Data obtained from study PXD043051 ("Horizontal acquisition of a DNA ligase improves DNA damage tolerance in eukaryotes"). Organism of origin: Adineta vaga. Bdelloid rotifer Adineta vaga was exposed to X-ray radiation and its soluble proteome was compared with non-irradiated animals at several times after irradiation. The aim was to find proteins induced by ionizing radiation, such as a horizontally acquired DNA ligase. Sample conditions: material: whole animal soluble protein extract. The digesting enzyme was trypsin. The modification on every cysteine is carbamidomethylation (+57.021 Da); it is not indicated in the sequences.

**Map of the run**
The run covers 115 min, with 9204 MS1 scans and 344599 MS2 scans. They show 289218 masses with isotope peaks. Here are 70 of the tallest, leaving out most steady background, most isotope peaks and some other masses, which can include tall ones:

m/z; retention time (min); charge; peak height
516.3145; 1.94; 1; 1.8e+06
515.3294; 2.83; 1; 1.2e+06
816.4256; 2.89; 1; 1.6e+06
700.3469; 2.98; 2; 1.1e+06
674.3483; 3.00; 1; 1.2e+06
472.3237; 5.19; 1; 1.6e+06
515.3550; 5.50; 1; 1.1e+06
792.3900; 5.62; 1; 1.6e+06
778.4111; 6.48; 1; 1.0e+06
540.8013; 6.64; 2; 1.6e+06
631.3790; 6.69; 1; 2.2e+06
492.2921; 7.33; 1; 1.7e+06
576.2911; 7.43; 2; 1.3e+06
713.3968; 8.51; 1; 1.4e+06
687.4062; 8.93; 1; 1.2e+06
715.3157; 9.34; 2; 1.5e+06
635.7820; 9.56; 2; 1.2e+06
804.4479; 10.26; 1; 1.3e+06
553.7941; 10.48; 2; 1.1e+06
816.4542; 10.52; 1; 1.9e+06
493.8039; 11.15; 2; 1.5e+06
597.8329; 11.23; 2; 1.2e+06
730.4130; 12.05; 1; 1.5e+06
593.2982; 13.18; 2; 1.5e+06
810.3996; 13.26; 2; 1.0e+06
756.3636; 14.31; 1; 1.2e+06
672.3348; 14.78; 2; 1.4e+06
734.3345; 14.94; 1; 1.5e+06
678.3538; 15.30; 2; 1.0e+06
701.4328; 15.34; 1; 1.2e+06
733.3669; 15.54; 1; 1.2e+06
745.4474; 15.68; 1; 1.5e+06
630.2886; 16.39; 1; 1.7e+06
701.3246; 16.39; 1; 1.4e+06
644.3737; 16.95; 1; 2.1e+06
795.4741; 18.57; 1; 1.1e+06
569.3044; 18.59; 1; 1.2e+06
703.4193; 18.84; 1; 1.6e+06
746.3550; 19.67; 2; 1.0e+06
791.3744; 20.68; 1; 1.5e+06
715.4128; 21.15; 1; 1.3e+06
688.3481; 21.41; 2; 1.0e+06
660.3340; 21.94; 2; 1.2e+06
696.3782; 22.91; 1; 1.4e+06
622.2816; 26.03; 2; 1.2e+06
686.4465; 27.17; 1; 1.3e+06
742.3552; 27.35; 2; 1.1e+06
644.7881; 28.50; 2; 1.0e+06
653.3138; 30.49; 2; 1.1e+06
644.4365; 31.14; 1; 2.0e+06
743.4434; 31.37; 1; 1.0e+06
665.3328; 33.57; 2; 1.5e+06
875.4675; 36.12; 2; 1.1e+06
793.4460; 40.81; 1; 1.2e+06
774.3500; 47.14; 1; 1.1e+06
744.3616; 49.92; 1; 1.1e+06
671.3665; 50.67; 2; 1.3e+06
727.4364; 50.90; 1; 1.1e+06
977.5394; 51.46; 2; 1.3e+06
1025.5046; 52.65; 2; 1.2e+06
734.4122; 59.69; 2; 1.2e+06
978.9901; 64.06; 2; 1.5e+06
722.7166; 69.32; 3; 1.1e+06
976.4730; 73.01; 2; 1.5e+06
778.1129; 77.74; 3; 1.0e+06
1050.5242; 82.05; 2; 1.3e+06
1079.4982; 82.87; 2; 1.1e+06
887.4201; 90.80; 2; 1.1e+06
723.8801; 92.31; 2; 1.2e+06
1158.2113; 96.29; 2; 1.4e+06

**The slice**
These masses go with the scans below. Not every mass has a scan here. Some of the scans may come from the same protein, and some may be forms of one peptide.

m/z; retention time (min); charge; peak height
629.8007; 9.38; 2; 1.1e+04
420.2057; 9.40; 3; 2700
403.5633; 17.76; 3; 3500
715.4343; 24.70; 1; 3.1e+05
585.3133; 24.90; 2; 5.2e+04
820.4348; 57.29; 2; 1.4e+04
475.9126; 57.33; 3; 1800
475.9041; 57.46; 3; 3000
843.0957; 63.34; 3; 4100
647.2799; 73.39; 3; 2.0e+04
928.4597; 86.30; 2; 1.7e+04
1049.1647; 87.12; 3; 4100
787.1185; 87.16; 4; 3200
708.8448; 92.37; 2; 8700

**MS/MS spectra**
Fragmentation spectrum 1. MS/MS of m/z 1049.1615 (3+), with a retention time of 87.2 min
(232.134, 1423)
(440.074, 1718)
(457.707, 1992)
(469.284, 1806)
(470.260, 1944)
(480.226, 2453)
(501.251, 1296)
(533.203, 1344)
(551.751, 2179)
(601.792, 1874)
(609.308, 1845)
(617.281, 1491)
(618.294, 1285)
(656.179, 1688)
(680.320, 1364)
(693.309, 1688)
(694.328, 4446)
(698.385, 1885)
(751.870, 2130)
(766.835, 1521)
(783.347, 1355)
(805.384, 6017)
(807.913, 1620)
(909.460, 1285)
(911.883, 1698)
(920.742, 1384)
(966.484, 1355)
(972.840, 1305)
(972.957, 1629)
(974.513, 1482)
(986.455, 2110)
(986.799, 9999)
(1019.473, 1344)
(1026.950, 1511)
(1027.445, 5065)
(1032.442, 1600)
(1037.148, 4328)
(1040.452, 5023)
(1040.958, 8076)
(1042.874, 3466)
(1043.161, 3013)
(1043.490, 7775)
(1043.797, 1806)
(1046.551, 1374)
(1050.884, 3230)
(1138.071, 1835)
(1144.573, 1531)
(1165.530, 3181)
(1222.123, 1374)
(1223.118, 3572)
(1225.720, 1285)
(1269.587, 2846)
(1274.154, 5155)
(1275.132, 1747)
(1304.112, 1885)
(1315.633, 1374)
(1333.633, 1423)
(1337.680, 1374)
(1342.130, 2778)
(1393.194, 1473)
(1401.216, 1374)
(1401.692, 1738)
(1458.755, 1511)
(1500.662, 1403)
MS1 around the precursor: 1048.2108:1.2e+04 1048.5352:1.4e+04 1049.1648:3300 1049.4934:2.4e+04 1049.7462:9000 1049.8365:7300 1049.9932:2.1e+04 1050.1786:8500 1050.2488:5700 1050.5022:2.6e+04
Peptide: STPGHHDQEIVWILCNDVTHLNDWMK (prob. 90%)
Interpreted peaks: y5 693.309, y12(2+) 766.835, y15(2+) 972.957, y21(2+) 1333.633, b5 480.226, b6 617.281, b10(2+) 551.751, b12(2+) 694.328, precursor-H2O(3+) 1043.161, precursor-NH3(3+) 1043.490

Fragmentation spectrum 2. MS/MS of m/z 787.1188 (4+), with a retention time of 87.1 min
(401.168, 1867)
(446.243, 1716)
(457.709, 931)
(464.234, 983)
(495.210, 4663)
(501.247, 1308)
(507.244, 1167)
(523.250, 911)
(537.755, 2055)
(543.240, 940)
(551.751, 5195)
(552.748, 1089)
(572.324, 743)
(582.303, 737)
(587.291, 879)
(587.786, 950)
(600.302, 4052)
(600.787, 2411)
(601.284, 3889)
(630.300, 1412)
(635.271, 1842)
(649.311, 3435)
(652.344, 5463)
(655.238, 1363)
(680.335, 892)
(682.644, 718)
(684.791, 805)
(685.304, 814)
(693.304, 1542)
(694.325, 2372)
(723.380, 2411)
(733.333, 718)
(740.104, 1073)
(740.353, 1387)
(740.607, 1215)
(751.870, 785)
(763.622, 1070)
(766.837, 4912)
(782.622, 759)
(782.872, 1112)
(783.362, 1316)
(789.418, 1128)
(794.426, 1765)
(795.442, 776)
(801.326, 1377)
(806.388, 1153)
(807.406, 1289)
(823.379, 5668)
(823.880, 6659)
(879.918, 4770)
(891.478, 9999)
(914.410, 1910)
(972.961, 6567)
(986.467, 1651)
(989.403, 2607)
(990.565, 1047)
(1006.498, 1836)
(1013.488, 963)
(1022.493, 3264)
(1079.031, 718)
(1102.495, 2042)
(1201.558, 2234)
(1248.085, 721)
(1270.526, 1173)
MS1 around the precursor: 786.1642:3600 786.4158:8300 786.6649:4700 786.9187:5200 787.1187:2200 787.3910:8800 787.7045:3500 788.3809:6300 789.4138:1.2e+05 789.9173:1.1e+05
The same neutral mass as scan 1, in a different charge state and at about the same time. The peaks in common include scan 1's b10(2+), b12(2+), y5, y12(2+) and y15(2+).
Peptide: STPGHHDQEIVWILCNDVTHLNDWMK (prob. 90%)
Interpreted peaks: y3 464.234, y5 693.304, y6 806.388, y12(2+) 766.837, y13(2+) 823.379, y14(2+) 879.918, y15(2+) 972.961, y16(2+) 1022.493, y17(2+) 1079.031, y24(3+) 986.467, y24(4+) 740.104, b9 989.403, b9(2+) 495.210, b10 1102.495, b10(2+) 551.751, b11 1201.558, b11(2+) 601.284, b12(2+) 694.325, b14(2+) 807.406, y16-H2O(2+) 1013.488, b10-NH3(2+) 543.240, precursor-H2O(4+) 782.622, precursor-NH3(4+) 782.872, y24(4+) iso1 740.353, y24(4+) iso2 740.607, y13(2+) iso1 823.880
Probably co-isolated: AGSVWVNTYDNFDPAAPFGGFK [z=3] - b5 501.247, y6 652.344, y7 723.380, y8 794.426, y9 891.478, y10 1006.498

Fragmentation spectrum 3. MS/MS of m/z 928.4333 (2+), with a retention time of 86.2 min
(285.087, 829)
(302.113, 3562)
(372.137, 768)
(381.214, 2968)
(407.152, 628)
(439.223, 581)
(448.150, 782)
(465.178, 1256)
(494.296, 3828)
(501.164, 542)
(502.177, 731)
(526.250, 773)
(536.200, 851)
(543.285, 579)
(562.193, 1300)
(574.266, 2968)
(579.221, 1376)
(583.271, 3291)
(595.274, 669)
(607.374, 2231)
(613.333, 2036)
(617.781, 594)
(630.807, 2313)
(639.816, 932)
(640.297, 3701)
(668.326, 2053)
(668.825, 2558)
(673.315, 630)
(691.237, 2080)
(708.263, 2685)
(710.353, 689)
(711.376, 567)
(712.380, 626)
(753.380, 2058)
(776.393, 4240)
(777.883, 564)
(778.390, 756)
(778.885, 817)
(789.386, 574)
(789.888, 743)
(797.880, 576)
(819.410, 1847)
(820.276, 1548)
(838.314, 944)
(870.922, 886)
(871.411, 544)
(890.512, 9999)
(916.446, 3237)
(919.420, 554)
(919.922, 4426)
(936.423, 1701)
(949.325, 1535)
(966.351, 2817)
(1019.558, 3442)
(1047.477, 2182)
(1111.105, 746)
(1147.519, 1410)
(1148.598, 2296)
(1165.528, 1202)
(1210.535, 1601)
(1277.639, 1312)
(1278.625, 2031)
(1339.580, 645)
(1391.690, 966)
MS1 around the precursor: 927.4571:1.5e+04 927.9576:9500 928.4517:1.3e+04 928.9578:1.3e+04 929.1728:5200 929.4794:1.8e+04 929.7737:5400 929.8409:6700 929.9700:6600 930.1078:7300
Peptide: WDYNEEEPWIISFK (prob. 99%)
Interpreted peaks: y3 381.214, y4 494.296, y5 607.374, y7 890.512, y8 1019.558, y9 1148.598, y10 1277.639, y11 1391.690, y12(2+) 777.883, b2 302.113, b3 465.178, b4 579.221, b5 708.263, b7 966.351, y10-NH3(2+) 630.807, b4-NH3 562.193, b5-NH3 691.237, b6-NH3 820.276, b7-NH3 949.325, precursor-H2O(2+) 919.420, precursor-NH3(2+) 919.922, int. NEEE 502.177, int. YNEE 536.200, y12(2+) iso1 778.390

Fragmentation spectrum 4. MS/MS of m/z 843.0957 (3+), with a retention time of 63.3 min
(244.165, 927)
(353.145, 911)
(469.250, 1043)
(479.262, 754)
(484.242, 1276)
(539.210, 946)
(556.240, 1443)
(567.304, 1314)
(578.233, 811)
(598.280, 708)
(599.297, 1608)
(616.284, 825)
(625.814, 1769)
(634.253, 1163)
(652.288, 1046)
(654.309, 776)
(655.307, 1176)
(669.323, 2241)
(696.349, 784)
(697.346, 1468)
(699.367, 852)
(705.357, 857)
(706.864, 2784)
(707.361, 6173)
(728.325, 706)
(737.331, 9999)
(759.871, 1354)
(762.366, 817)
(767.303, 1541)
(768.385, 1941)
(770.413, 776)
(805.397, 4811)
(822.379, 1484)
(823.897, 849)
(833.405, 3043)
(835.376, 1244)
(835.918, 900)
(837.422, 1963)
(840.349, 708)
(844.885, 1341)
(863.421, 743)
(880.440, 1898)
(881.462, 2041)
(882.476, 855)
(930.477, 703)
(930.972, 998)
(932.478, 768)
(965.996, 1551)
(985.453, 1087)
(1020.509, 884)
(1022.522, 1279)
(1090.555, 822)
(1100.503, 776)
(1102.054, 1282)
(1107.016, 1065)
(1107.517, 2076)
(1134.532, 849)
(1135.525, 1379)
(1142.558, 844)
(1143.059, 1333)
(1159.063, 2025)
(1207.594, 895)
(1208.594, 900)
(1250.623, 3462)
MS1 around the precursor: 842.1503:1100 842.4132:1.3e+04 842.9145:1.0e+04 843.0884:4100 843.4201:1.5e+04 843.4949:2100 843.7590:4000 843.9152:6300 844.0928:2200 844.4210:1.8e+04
Peptide: LPDSANAVIQIEDTQVHEWHPK (prob. 99%)
Interpreted peaks: y2 244.165, y4 567.304, y5 696.349, y6 833.405, y7 932.478, y12(2+) 759.871, y13(2+) 823.897, y14(2+) 880.440, y17(2+) 1022.522, y20(2+) 1159.063, y21(2+) 1207.594, y21(3+) 805.397, b5 484.242, b6 598.280, b7 669.323, b8 768.385, b9 881.462, b20(2+) 1142.558, b7-NH3 652.288, precursor-NH3(3+) 837.422, int. PDSANA 556.240, b20(2+) iso1 1143.059

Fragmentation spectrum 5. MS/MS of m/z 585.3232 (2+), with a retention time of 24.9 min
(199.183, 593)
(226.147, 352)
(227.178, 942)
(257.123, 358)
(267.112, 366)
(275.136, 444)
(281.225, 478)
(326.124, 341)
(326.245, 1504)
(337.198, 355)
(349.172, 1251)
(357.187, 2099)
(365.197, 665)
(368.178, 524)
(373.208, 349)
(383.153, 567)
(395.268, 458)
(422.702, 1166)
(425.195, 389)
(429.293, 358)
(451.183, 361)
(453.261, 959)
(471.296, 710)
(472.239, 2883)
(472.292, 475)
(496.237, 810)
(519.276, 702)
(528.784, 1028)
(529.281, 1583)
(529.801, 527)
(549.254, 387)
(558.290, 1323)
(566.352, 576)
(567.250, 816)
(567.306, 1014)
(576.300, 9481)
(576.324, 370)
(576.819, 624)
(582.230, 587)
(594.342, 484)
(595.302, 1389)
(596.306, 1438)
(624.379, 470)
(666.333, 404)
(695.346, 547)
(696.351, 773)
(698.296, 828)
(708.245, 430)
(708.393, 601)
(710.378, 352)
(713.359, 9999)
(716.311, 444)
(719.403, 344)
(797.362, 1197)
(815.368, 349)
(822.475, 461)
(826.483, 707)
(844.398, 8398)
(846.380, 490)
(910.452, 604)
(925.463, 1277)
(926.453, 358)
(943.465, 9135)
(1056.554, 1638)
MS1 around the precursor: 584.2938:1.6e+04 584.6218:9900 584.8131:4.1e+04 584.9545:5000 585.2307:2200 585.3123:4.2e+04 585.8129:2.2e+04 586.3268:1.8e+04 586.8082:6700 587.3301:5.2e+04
Peptide: IIVMHGGISDK (prob. 50%); LIVMHGGISDK (prob. 50%)
The sequence fits with Ile and with Leu.
Interpreted peaks (first sequence): y3 349.172, y5 519.276, y6 576.300, y7 713.359, y7(2+) 357.187, y8 844.398, y8(2+) 422.702, y9 943.465, y9(2+) 472.239, y10 1056.554, y10(2+) 528.784, b2 227.178, b3 326.245, b5 594.342, b7 708.393, y6-H2O 558.290, y7-H2O 695.346, y9-H2O 925.463, y9-NH3 926.453, a2 199.183, a5 566.352, precursor-H2O(2+) 576.324, int. VMH 368.178, int. MHGG 383.153, int. VMHG 425.195

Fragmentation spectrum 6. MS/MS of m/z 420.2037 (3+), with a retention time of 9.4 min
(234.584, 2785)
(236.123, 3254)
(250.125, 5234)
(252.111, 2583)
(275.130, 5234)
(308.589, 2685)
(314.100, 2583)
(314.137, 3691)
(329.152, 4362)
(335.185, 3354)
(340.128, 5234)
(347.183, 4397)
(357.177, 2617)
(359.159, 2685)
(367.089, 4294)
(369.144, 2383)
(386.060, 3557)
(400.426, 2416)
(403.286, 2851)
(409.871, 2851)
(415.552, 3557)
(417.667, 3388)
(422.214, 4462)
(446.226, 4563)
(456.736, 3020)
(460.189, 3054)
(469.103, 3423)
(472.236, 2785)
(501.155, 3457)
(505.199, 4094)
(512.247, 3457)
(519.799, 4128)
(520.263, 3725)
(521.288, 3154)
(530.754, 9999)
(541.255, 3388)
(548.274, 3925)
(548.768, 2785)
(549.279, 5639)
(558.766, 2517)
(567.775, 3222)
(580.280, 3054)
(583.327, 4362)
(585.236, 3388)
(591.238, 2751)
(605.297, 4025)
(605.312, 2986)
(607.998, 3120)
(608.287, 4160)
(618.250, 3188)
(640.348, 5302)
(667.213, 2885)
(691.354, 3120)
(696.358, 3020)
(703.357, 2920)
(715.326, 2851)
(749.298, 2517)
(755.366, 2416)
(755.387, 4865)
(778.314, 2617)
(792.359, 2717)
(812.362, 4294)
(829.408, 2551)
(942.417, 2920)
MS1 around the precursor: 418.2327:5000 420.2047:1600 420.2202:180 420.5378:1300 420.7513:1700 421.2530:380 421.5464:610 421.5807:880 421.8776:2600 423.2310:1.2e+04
Peptide: YGFHNEINHK (prob. 90%)
Interpreted peaks: y5 640.348, y7(2+) 446.226, y9(2+) 548.274

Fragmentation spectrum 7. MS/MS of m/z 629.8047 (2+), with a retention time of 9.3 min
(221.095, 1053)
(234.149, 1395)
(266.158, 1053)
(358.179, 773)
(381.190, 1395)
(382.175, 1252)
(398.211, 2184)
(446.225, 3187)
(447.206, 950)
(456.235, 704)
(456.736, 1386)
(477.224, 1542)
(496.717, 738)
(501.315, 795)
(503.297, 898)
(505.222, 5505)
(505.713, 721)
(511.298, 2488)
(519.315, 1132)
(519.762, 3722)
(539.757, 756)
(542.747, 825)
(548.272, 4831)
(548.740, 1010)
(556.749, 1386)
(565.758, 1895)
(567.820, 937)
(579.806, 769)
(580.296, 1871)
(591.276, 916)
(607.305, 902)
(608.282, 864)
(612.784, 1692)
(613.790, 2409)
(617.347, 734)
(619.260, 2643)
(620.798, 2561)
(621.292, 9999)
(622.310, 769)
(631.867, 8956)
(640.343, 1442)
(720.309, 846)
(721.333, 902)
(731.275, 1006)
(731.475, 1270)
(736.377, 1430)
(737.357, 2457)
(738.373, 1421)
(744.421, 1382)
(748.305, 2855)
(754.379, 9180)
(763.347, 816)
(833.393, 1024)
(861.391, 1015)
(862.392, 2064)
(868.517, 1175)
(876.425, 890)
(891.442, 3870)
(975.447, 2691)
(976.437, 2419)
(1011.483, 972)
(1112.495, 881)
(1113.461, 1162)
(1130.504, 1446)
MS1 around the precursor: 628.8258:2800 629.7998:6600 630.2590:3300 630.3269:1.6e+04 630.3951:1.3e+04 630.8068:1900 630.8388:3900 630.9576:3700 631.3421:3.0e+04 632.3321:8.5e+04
The same neutral mass as scan 6, at another charge and at about the same time. Recurring here: scan 6's y5, y7(2+) and y9(2+).
Peptide: YGFHNEINHK (prob. 99%)
Interpreted peaks: y3 398.211, y4 511.298, y5 640.343, y6 754.379, y7 891.442, y7(2+) 446.225, y8(2+) 519.762, y9(2+) 548.272, b2 221.095, b4 505.222, b5 619.260, b6 748.305, b7 861.391, b8 975.447, b9 1112.495, b9(2+) 556.749, y3-NH3 381.190, y6-H2O 736.377, y6-NH3 737.357, y9-NH3(2+) 539.757, b6-NH3 731.275, a4 477.224, a6 720.309, a7 833.393, precursor-H2O(2+) 620.798, precursor-NH3(2+) 621.292

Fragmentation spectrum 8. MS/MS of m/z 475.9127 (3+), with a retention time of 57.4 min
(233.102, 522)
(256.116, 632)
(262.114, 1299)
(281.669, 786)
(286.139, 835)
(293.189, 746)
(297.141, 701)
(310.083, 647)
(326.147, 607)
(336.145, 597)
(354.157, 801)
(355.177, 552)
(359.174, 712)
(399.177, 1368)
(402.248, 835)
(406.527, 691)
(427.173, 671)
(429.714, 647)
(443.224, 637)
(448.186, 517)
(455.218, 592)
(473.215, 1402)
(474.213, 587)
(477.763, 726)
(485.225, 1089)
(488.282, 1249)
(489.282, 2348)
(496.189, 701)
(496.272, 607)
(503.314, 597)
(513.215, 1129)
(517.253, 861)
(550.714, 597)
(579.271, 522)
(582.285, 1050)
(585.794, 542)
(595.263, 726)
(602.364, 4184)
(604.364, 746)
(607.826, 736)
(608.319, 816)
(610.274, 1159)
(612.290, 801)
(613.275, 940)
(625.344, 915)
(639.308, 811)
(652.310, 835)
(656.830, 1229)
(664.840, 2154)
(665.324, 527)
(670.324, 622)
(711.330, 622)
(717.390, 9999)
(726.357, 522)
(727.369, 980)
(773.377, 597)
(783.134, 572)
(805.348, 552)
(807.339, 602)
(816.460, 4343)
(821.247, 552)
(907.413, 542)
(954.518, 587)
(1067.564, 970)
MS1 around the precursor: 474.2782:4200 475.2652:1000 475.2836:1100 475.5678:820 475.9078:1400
Peptide: PNFNHVDLSNLR (prob. 99%)
Interpreted peaks: y3 402.248, y4 489.282, y5 602.364, y6 717.390, y7 816.460, y9 1067.564, y10(2+) 607.826, y11(2+) 664.840, b3 359.174, b4 473.215, b5 610.274, b6(2+) 355.177, b7-NH3 807.339, a5 582.285, int. FNH 399.177

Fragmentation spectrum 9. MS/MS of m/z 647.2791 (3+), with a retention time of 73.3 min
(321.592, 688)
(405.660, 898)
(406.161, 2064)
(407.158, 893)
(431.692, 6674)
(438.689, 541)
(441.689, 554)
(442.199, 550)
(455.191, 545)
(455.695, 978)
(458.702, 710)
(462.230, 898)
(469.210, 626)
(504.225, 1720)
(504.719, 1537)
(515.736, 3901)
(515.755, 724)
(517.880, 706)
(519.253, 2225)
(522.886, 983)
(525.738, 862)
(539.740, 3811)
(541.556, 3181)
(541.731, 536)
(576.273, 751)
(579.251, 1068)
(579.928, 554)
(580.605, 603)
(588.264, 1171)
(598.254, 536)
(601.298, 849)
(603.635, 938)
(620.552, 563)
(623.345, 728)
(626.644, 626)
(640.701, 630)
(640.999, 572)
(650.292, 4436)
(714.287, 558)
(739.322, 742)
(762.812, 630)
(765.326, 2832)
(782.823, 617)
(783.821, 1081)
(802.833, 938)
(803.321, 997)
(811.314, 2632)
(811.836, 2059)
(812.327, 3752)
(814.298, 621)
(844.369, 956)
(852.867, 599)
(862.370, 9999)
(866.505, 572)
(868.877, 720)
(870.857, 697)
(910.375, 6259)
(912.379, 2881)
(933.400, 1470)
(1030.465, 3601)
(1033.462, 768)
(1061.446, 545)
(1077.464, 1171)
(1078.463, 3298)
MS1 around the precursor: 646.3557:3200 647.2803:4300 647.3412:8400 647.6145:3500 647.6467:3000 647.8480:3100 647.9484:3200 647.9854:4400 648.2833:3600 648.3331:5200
Peptide: RSYNDEPTDDELDDQK (prob. 60%); something else (prob. 40%)
Interpreted peaks: y9(2+) 539.740, y10(2+) 588.264, b6 765.326, b7 862.370, b7(2+) 431.692, b9 1078.463, y5-NH3 601.298, y9-NH3 1061.446, y10-H2O(2+) 579.251, b4-NH3 504.225, b7-H2O 844.369

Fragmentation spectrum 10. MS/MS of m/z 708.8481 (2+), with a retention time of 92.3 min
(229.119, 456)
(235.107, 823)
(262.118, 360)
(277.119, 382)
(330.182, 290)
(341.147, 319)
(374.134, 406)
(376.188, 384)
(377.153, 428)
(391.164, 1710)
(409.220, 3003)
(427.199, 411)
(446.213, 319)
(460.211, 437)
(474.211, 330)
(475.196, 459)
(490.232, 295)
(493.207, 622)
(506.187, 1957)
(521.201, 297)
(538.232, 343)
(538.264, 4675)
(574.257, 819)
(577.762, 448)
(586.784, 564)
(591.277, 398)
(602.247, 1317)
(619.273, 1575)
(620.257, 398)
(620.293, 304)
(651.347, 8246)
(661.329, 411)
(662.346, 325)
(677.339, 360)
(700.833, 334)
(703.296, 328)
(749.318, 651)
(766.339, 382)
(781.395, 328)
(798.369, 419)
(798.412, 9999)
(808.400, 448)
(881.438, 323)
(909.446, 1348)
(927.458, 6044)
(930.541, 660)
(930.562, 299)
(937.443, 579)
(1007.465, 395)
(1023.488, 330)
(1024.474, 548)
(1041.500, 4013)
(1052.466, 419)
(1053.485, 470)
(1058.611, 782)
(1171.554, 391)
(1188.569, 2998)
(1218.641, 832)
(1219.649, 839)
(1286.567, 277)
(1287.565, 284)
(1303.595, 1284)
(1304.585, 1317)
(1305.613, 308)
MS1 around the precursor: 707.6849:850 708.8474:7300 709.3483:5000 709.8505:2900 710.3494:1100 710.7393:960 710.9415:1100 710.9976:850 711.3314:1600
Peptide: IDFNEFLESFR (prob. 99%)
Interpreted peaks: y3 409.220, y4 538.264, y5 651.347, y6 798.412, y7 927.458, y8 1041.500, y9 1188.569, y10 1303.595, b2 229.119, b3 376.188, b4 490.232, b5 619.273, b6 766.339, y6-NH3 781.395, y7-H2O 909.446, y8-H2O 1023.488, y8-NH3 1024.474, y9-NH3 1171.554, y10-NH3 1286.567, b5-NH3 602.247, b6-NH3 749.318, a5 591.277, int. SF 235.107, int. FN 262.118, int. EF 277.119, int. FNE 391.164, int. DFNE 506.187, int. FNEF 538.232, y10-NH3 iso1 1287.565

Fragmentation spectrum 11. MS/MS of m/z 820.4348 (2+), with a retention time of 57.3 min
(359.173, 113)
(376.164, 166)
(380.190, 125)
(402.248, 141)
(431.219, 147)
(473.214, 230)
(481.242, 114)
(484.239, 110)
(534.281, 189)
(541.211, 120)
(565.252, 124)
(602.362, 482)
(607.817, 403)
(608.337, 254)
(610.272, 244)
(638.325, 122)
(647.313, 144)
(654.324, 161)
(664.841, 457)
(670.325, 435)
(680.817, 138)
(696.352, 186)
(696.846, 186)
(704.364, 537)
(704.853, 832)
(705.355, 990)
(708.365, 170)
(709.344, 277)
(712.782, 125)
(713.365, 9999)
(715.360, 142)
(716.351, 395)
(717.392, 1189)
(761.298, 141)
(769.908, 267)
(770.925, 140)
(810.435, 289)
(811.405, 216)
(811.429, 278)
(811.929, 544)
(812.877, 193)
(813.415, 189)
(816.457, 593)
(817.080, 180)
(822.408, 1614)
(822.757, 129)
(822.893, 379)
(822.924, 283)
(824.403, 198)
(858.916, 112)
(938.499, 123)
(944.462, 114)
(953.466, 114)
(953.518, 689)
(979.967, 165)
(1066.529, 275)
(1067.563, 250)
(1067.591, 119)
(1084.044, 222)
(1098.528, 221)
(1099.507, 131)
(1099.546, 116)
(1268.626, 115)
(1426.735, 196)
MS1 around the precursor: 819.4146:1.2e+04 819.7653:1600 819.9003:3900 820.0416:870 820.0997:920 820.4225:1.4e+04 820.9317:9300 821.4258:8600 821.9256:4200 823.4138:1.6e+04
Compared with scan 8, the neutral mass is about 214.14 Da heavier. Shared peaks include that scan's y3, y5, y6, y7, y9, y10(2+) and y11(2+). Moved by the same mass: that scan's b5 to 824.403 (b7 here).
Peptide: TIPNFNHVDLSNLR (prob. 99%)
Interpreted peaks: y3 402.248, y5 602.362, y6 717.392, y7 816.457, y8 953.518, y9 1067.563, y9(2+) 534.281, y10(2+) 607.817, y11(2+) 664.841, y12(2+) 713.365, y13(2+) 769.908, b7 824.403, y12-H2O(2+) 704.364, y12-NH3(2+) 704.853, b6-NH3 670.325, precursor-H2O(2+) 811.429, precursor-NH3(2+) 811.929, int. PNF 359.173, int. NFN 376.164, int. PNFN 473.214, int. PNFNH 610.272, int. PNFNHV 709.344, y12-NH3(2+) iso1 705.355

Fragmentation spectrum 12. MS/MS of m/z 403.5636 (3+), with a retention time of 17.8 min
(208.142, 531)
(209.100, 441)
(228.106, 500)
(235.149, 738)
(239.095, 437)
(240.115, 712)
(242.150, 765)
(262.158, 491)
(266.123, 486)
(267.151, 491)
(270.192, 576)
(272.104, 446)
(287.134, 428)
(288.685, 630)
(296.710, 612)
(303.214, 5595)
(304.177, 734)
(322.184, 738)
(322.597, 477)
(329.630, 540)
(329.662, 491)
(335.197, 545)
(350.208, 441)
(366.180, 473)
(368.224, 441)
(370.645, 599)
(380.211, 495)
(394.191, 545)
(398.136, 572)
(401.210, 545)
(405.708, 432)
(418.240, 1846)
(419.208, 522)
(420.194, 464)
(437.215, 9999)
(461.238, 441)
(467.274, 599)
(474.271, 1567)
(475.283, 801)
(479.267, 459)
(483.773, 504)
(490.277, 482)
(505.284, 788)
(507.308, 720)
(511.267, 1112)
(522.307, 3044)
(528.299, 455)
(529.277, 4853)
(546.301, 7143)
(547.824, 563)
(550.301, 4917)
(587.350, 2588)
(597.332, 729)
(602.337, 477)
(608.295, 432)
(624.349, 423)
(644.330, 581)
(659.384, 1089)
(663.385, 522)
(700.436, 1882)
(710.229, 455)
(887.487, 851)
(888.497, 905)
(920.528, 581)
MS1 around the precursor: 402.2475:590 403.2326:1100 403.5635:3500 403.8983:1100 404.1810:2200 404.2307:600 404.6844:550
Peptide: HAIDLIQDKR (prob. 99%)
Interpreted peaks: y2 303.214, y3 418.240, y4 546.301, y5 659.384, y7 887.487, b2 209.100, b3 322.184, b4 437.215, b5 550.301, b6 663.385, y3-NH3 401.210, y4-H2O 528.299, y4-NH3 529.277, b3-H2O 304.177, b4-H2O 419.208, a5 522.307, int. IQ 242.150, y7 iso1 888.497

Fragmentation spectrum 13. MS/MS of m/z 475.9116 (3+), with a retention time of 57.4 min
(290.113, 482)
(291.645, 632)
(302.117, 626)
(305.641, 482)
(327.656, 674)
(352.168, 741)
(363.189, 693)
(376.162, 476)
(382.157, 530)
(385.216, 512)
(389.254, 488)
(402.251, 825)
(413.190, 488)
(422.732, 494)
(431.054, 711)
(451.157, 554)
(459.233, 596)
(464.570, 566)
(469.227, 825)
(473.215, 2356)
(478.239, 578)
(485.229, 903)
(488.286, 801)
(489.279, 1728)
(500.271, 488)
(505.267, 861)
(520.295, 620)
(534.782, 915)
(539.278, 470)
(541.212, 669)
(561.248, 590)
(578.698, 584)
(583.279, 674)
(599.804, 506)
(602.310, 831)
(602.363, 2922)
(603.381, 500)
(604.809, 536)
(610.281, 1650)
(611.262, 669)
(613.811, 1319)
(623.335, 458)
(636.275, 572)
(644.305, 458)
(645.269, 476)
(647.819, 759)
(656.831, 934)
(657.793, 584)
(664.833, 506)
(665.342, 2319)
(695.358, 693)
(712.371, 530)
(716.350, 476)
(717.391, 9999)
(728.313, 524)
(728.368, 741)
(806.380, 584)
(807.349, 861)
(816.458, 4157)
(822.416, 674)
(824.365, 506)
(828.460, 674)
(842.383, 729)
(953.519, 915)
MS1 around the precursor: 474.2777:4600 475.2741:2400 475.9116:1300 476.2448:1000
The same precursor as scan 8 and at about the same time. Shared peaks include that scan's b4, b5, y3, y4, y5, y6, y7 and y11(2+).
Peptide: PNFNHVDLSNLR (prob. 99%)
Interpreted peaks: y3 402.251, y4 489.279, y5 602.363, y6 717.391, y7 816.458, y8 953.519, y11(2+) 664.833, b4 473.215, b5 610.281, b5(2+) 305.641, b7 824.365, b8(2+) 469.227, y3-NH3 385.216, b7-NH3 807.349, int. NFN 376.162

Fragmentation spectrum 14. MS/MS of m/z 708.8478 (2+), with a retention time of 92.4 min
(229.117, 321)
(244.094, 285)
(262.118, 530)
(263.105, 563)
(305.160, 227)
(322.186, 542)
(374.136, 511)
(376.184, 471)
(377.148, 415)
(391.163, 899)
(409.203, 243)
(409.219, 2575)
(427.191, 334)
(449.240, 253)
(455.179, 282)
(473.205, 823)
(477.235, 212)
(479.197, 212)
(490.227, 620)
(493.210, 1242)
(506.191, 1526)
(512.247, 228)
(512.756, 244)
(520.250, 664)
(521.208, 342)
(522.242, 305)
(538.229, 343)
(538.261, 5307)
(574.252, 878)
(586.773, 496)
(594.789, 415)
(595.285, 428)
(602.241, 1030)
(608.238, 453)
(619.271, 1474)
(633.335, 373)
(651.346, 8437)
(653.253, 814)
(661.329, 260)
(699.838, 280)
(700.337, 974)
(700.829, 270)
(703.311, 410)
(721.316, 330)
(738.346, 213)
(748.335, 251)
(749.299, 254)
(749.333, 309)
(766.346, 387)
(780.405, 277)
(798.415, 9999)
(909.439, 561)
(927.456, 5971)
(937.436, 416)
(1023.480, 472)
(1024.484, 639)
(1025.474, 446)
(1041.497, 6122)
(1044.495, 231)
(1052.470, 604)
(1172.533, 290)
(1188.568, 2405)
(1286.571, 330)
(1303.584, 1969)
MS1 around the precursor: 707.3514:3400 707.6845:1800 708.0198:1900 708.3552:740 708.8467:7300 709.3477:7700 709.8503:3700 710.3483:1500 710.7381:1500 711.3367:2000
Same precursor as scan 10 and at about the same time. The peaks in common include that scan's y3, y4, y5, y6, y7, y8, y9 and y10.
Peptide: IDFNEFLESFR (prob. 99%)
Interpreted peaks: y2 322.186, y3 409.219, y4 538.261, y5 651.346, y6 798.415, y7 927.456, y8 1041.497, y9 1188.568, y9(2+) 594.789, y10 1303.584, b2 229.117, b3 376.184, b4 490.227, b5 619.271, b6 766.346, y2-NH3 305.160, y4-H2O 520.250, y5-H2O 633.335, y6-H2O 780.405, y7-H2O 909.439, y8-H2O 1023.480, y8-NH3 1024.484, y8-H2O(2+) 512.247, y10-NH3 1286.571, b4-NH3 473.205, b5-NH3 602.241, b6-H2O 748.335, a6 738.346, precursor-H2O(2+) 699.838, precursor-NH3(2+) 700.337, int. NE 244.094, int. FN 262.118, int. DF 263.105, int. DFN 377.148, int. FNE 391.163, int. FLES 477.235, int. DFNE 506.191, int. FNEF 538.229, y9(2+) iso1 595.285

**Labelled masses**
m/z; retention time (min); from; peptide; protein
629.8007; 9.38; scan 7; YGFHNEINHK; Serine/threonine-protein phosphatase (A0A814AV10)
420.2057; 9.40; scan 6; YGFHNEINHK; Serine/threonine-protein phosphatase (A0A814AV10)
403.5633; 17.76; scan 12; HAIDLIQDKR; MoaB/Mog domain-containing protein (A0A814RYF2)
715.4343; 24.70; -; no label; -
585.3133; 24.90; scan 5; IIVMHGGISDK (I or L uncertain); Serine/threonine-protein phosphatase (A0A814AV10)
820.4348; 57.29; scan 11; TIPNFNHVDLSNLR; Serine/threonine-protein phosphatase (A0A814AV10)
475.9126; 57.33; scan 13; PNFNHVDLSNLR; Serine/threonine-protein phosphatase (A0A814AV10)
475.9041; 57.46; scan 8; PNFNHVDLSNLR; Serine/threonine-protein phosphatase (A0A814AV10)
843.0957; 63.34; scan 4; LPDSANAVIQIEDTQVHEWHPK; MoaB/Mog domain-containing protein (A0A814RYF2)
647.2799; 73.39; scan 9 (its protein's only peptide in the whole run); RSYNDEPTDDELDDQK (uncertain); WSC domain-containing protein (A0A815DJM3), if the peptide is right (rests on one peptide)
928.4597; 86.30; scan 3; WDYNEEEPWIISFK; Serine/threonine-protein phosphatase (A0A814AV10)
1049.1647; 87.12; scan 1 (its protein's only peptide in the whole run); STPGHHDQEIVWILCNDVTHLNDWMK; PH domain-containing protein (A0A815NTD5) (rests on one peptide)
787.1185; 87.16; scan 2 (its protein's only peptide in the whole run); STPGHHDQEIVWILCNDVTHLNDWMK; PH domain-containing protein (A0A815NTD5) (rests on one peptide)
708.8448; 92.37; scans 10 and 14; IDFNEFLESFR; Serine/threonine-protein phosphatase (A0A814AV10)

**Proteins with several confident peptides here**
- Scans 3, 5, 6, 7, 8, 10, 11, 13 and 14: 6 peptides of Serine/threonine-protein phosphatase (XAT740_LOCUS8876, A0A814AV10, Adineta ricciae). These scans cover residues 184-197, 275-284, 316-326, 452-465 and 642-652 of its 1230 residues.
- Scans 4 and 12: 2 peptides of MoaB/Mog domain-containing protein (XAT740_LOCUS20371, A0A814RYF2, Adineta ricciae). These scans cover residues 846-855 and 1003-1024 of its 1397 residues.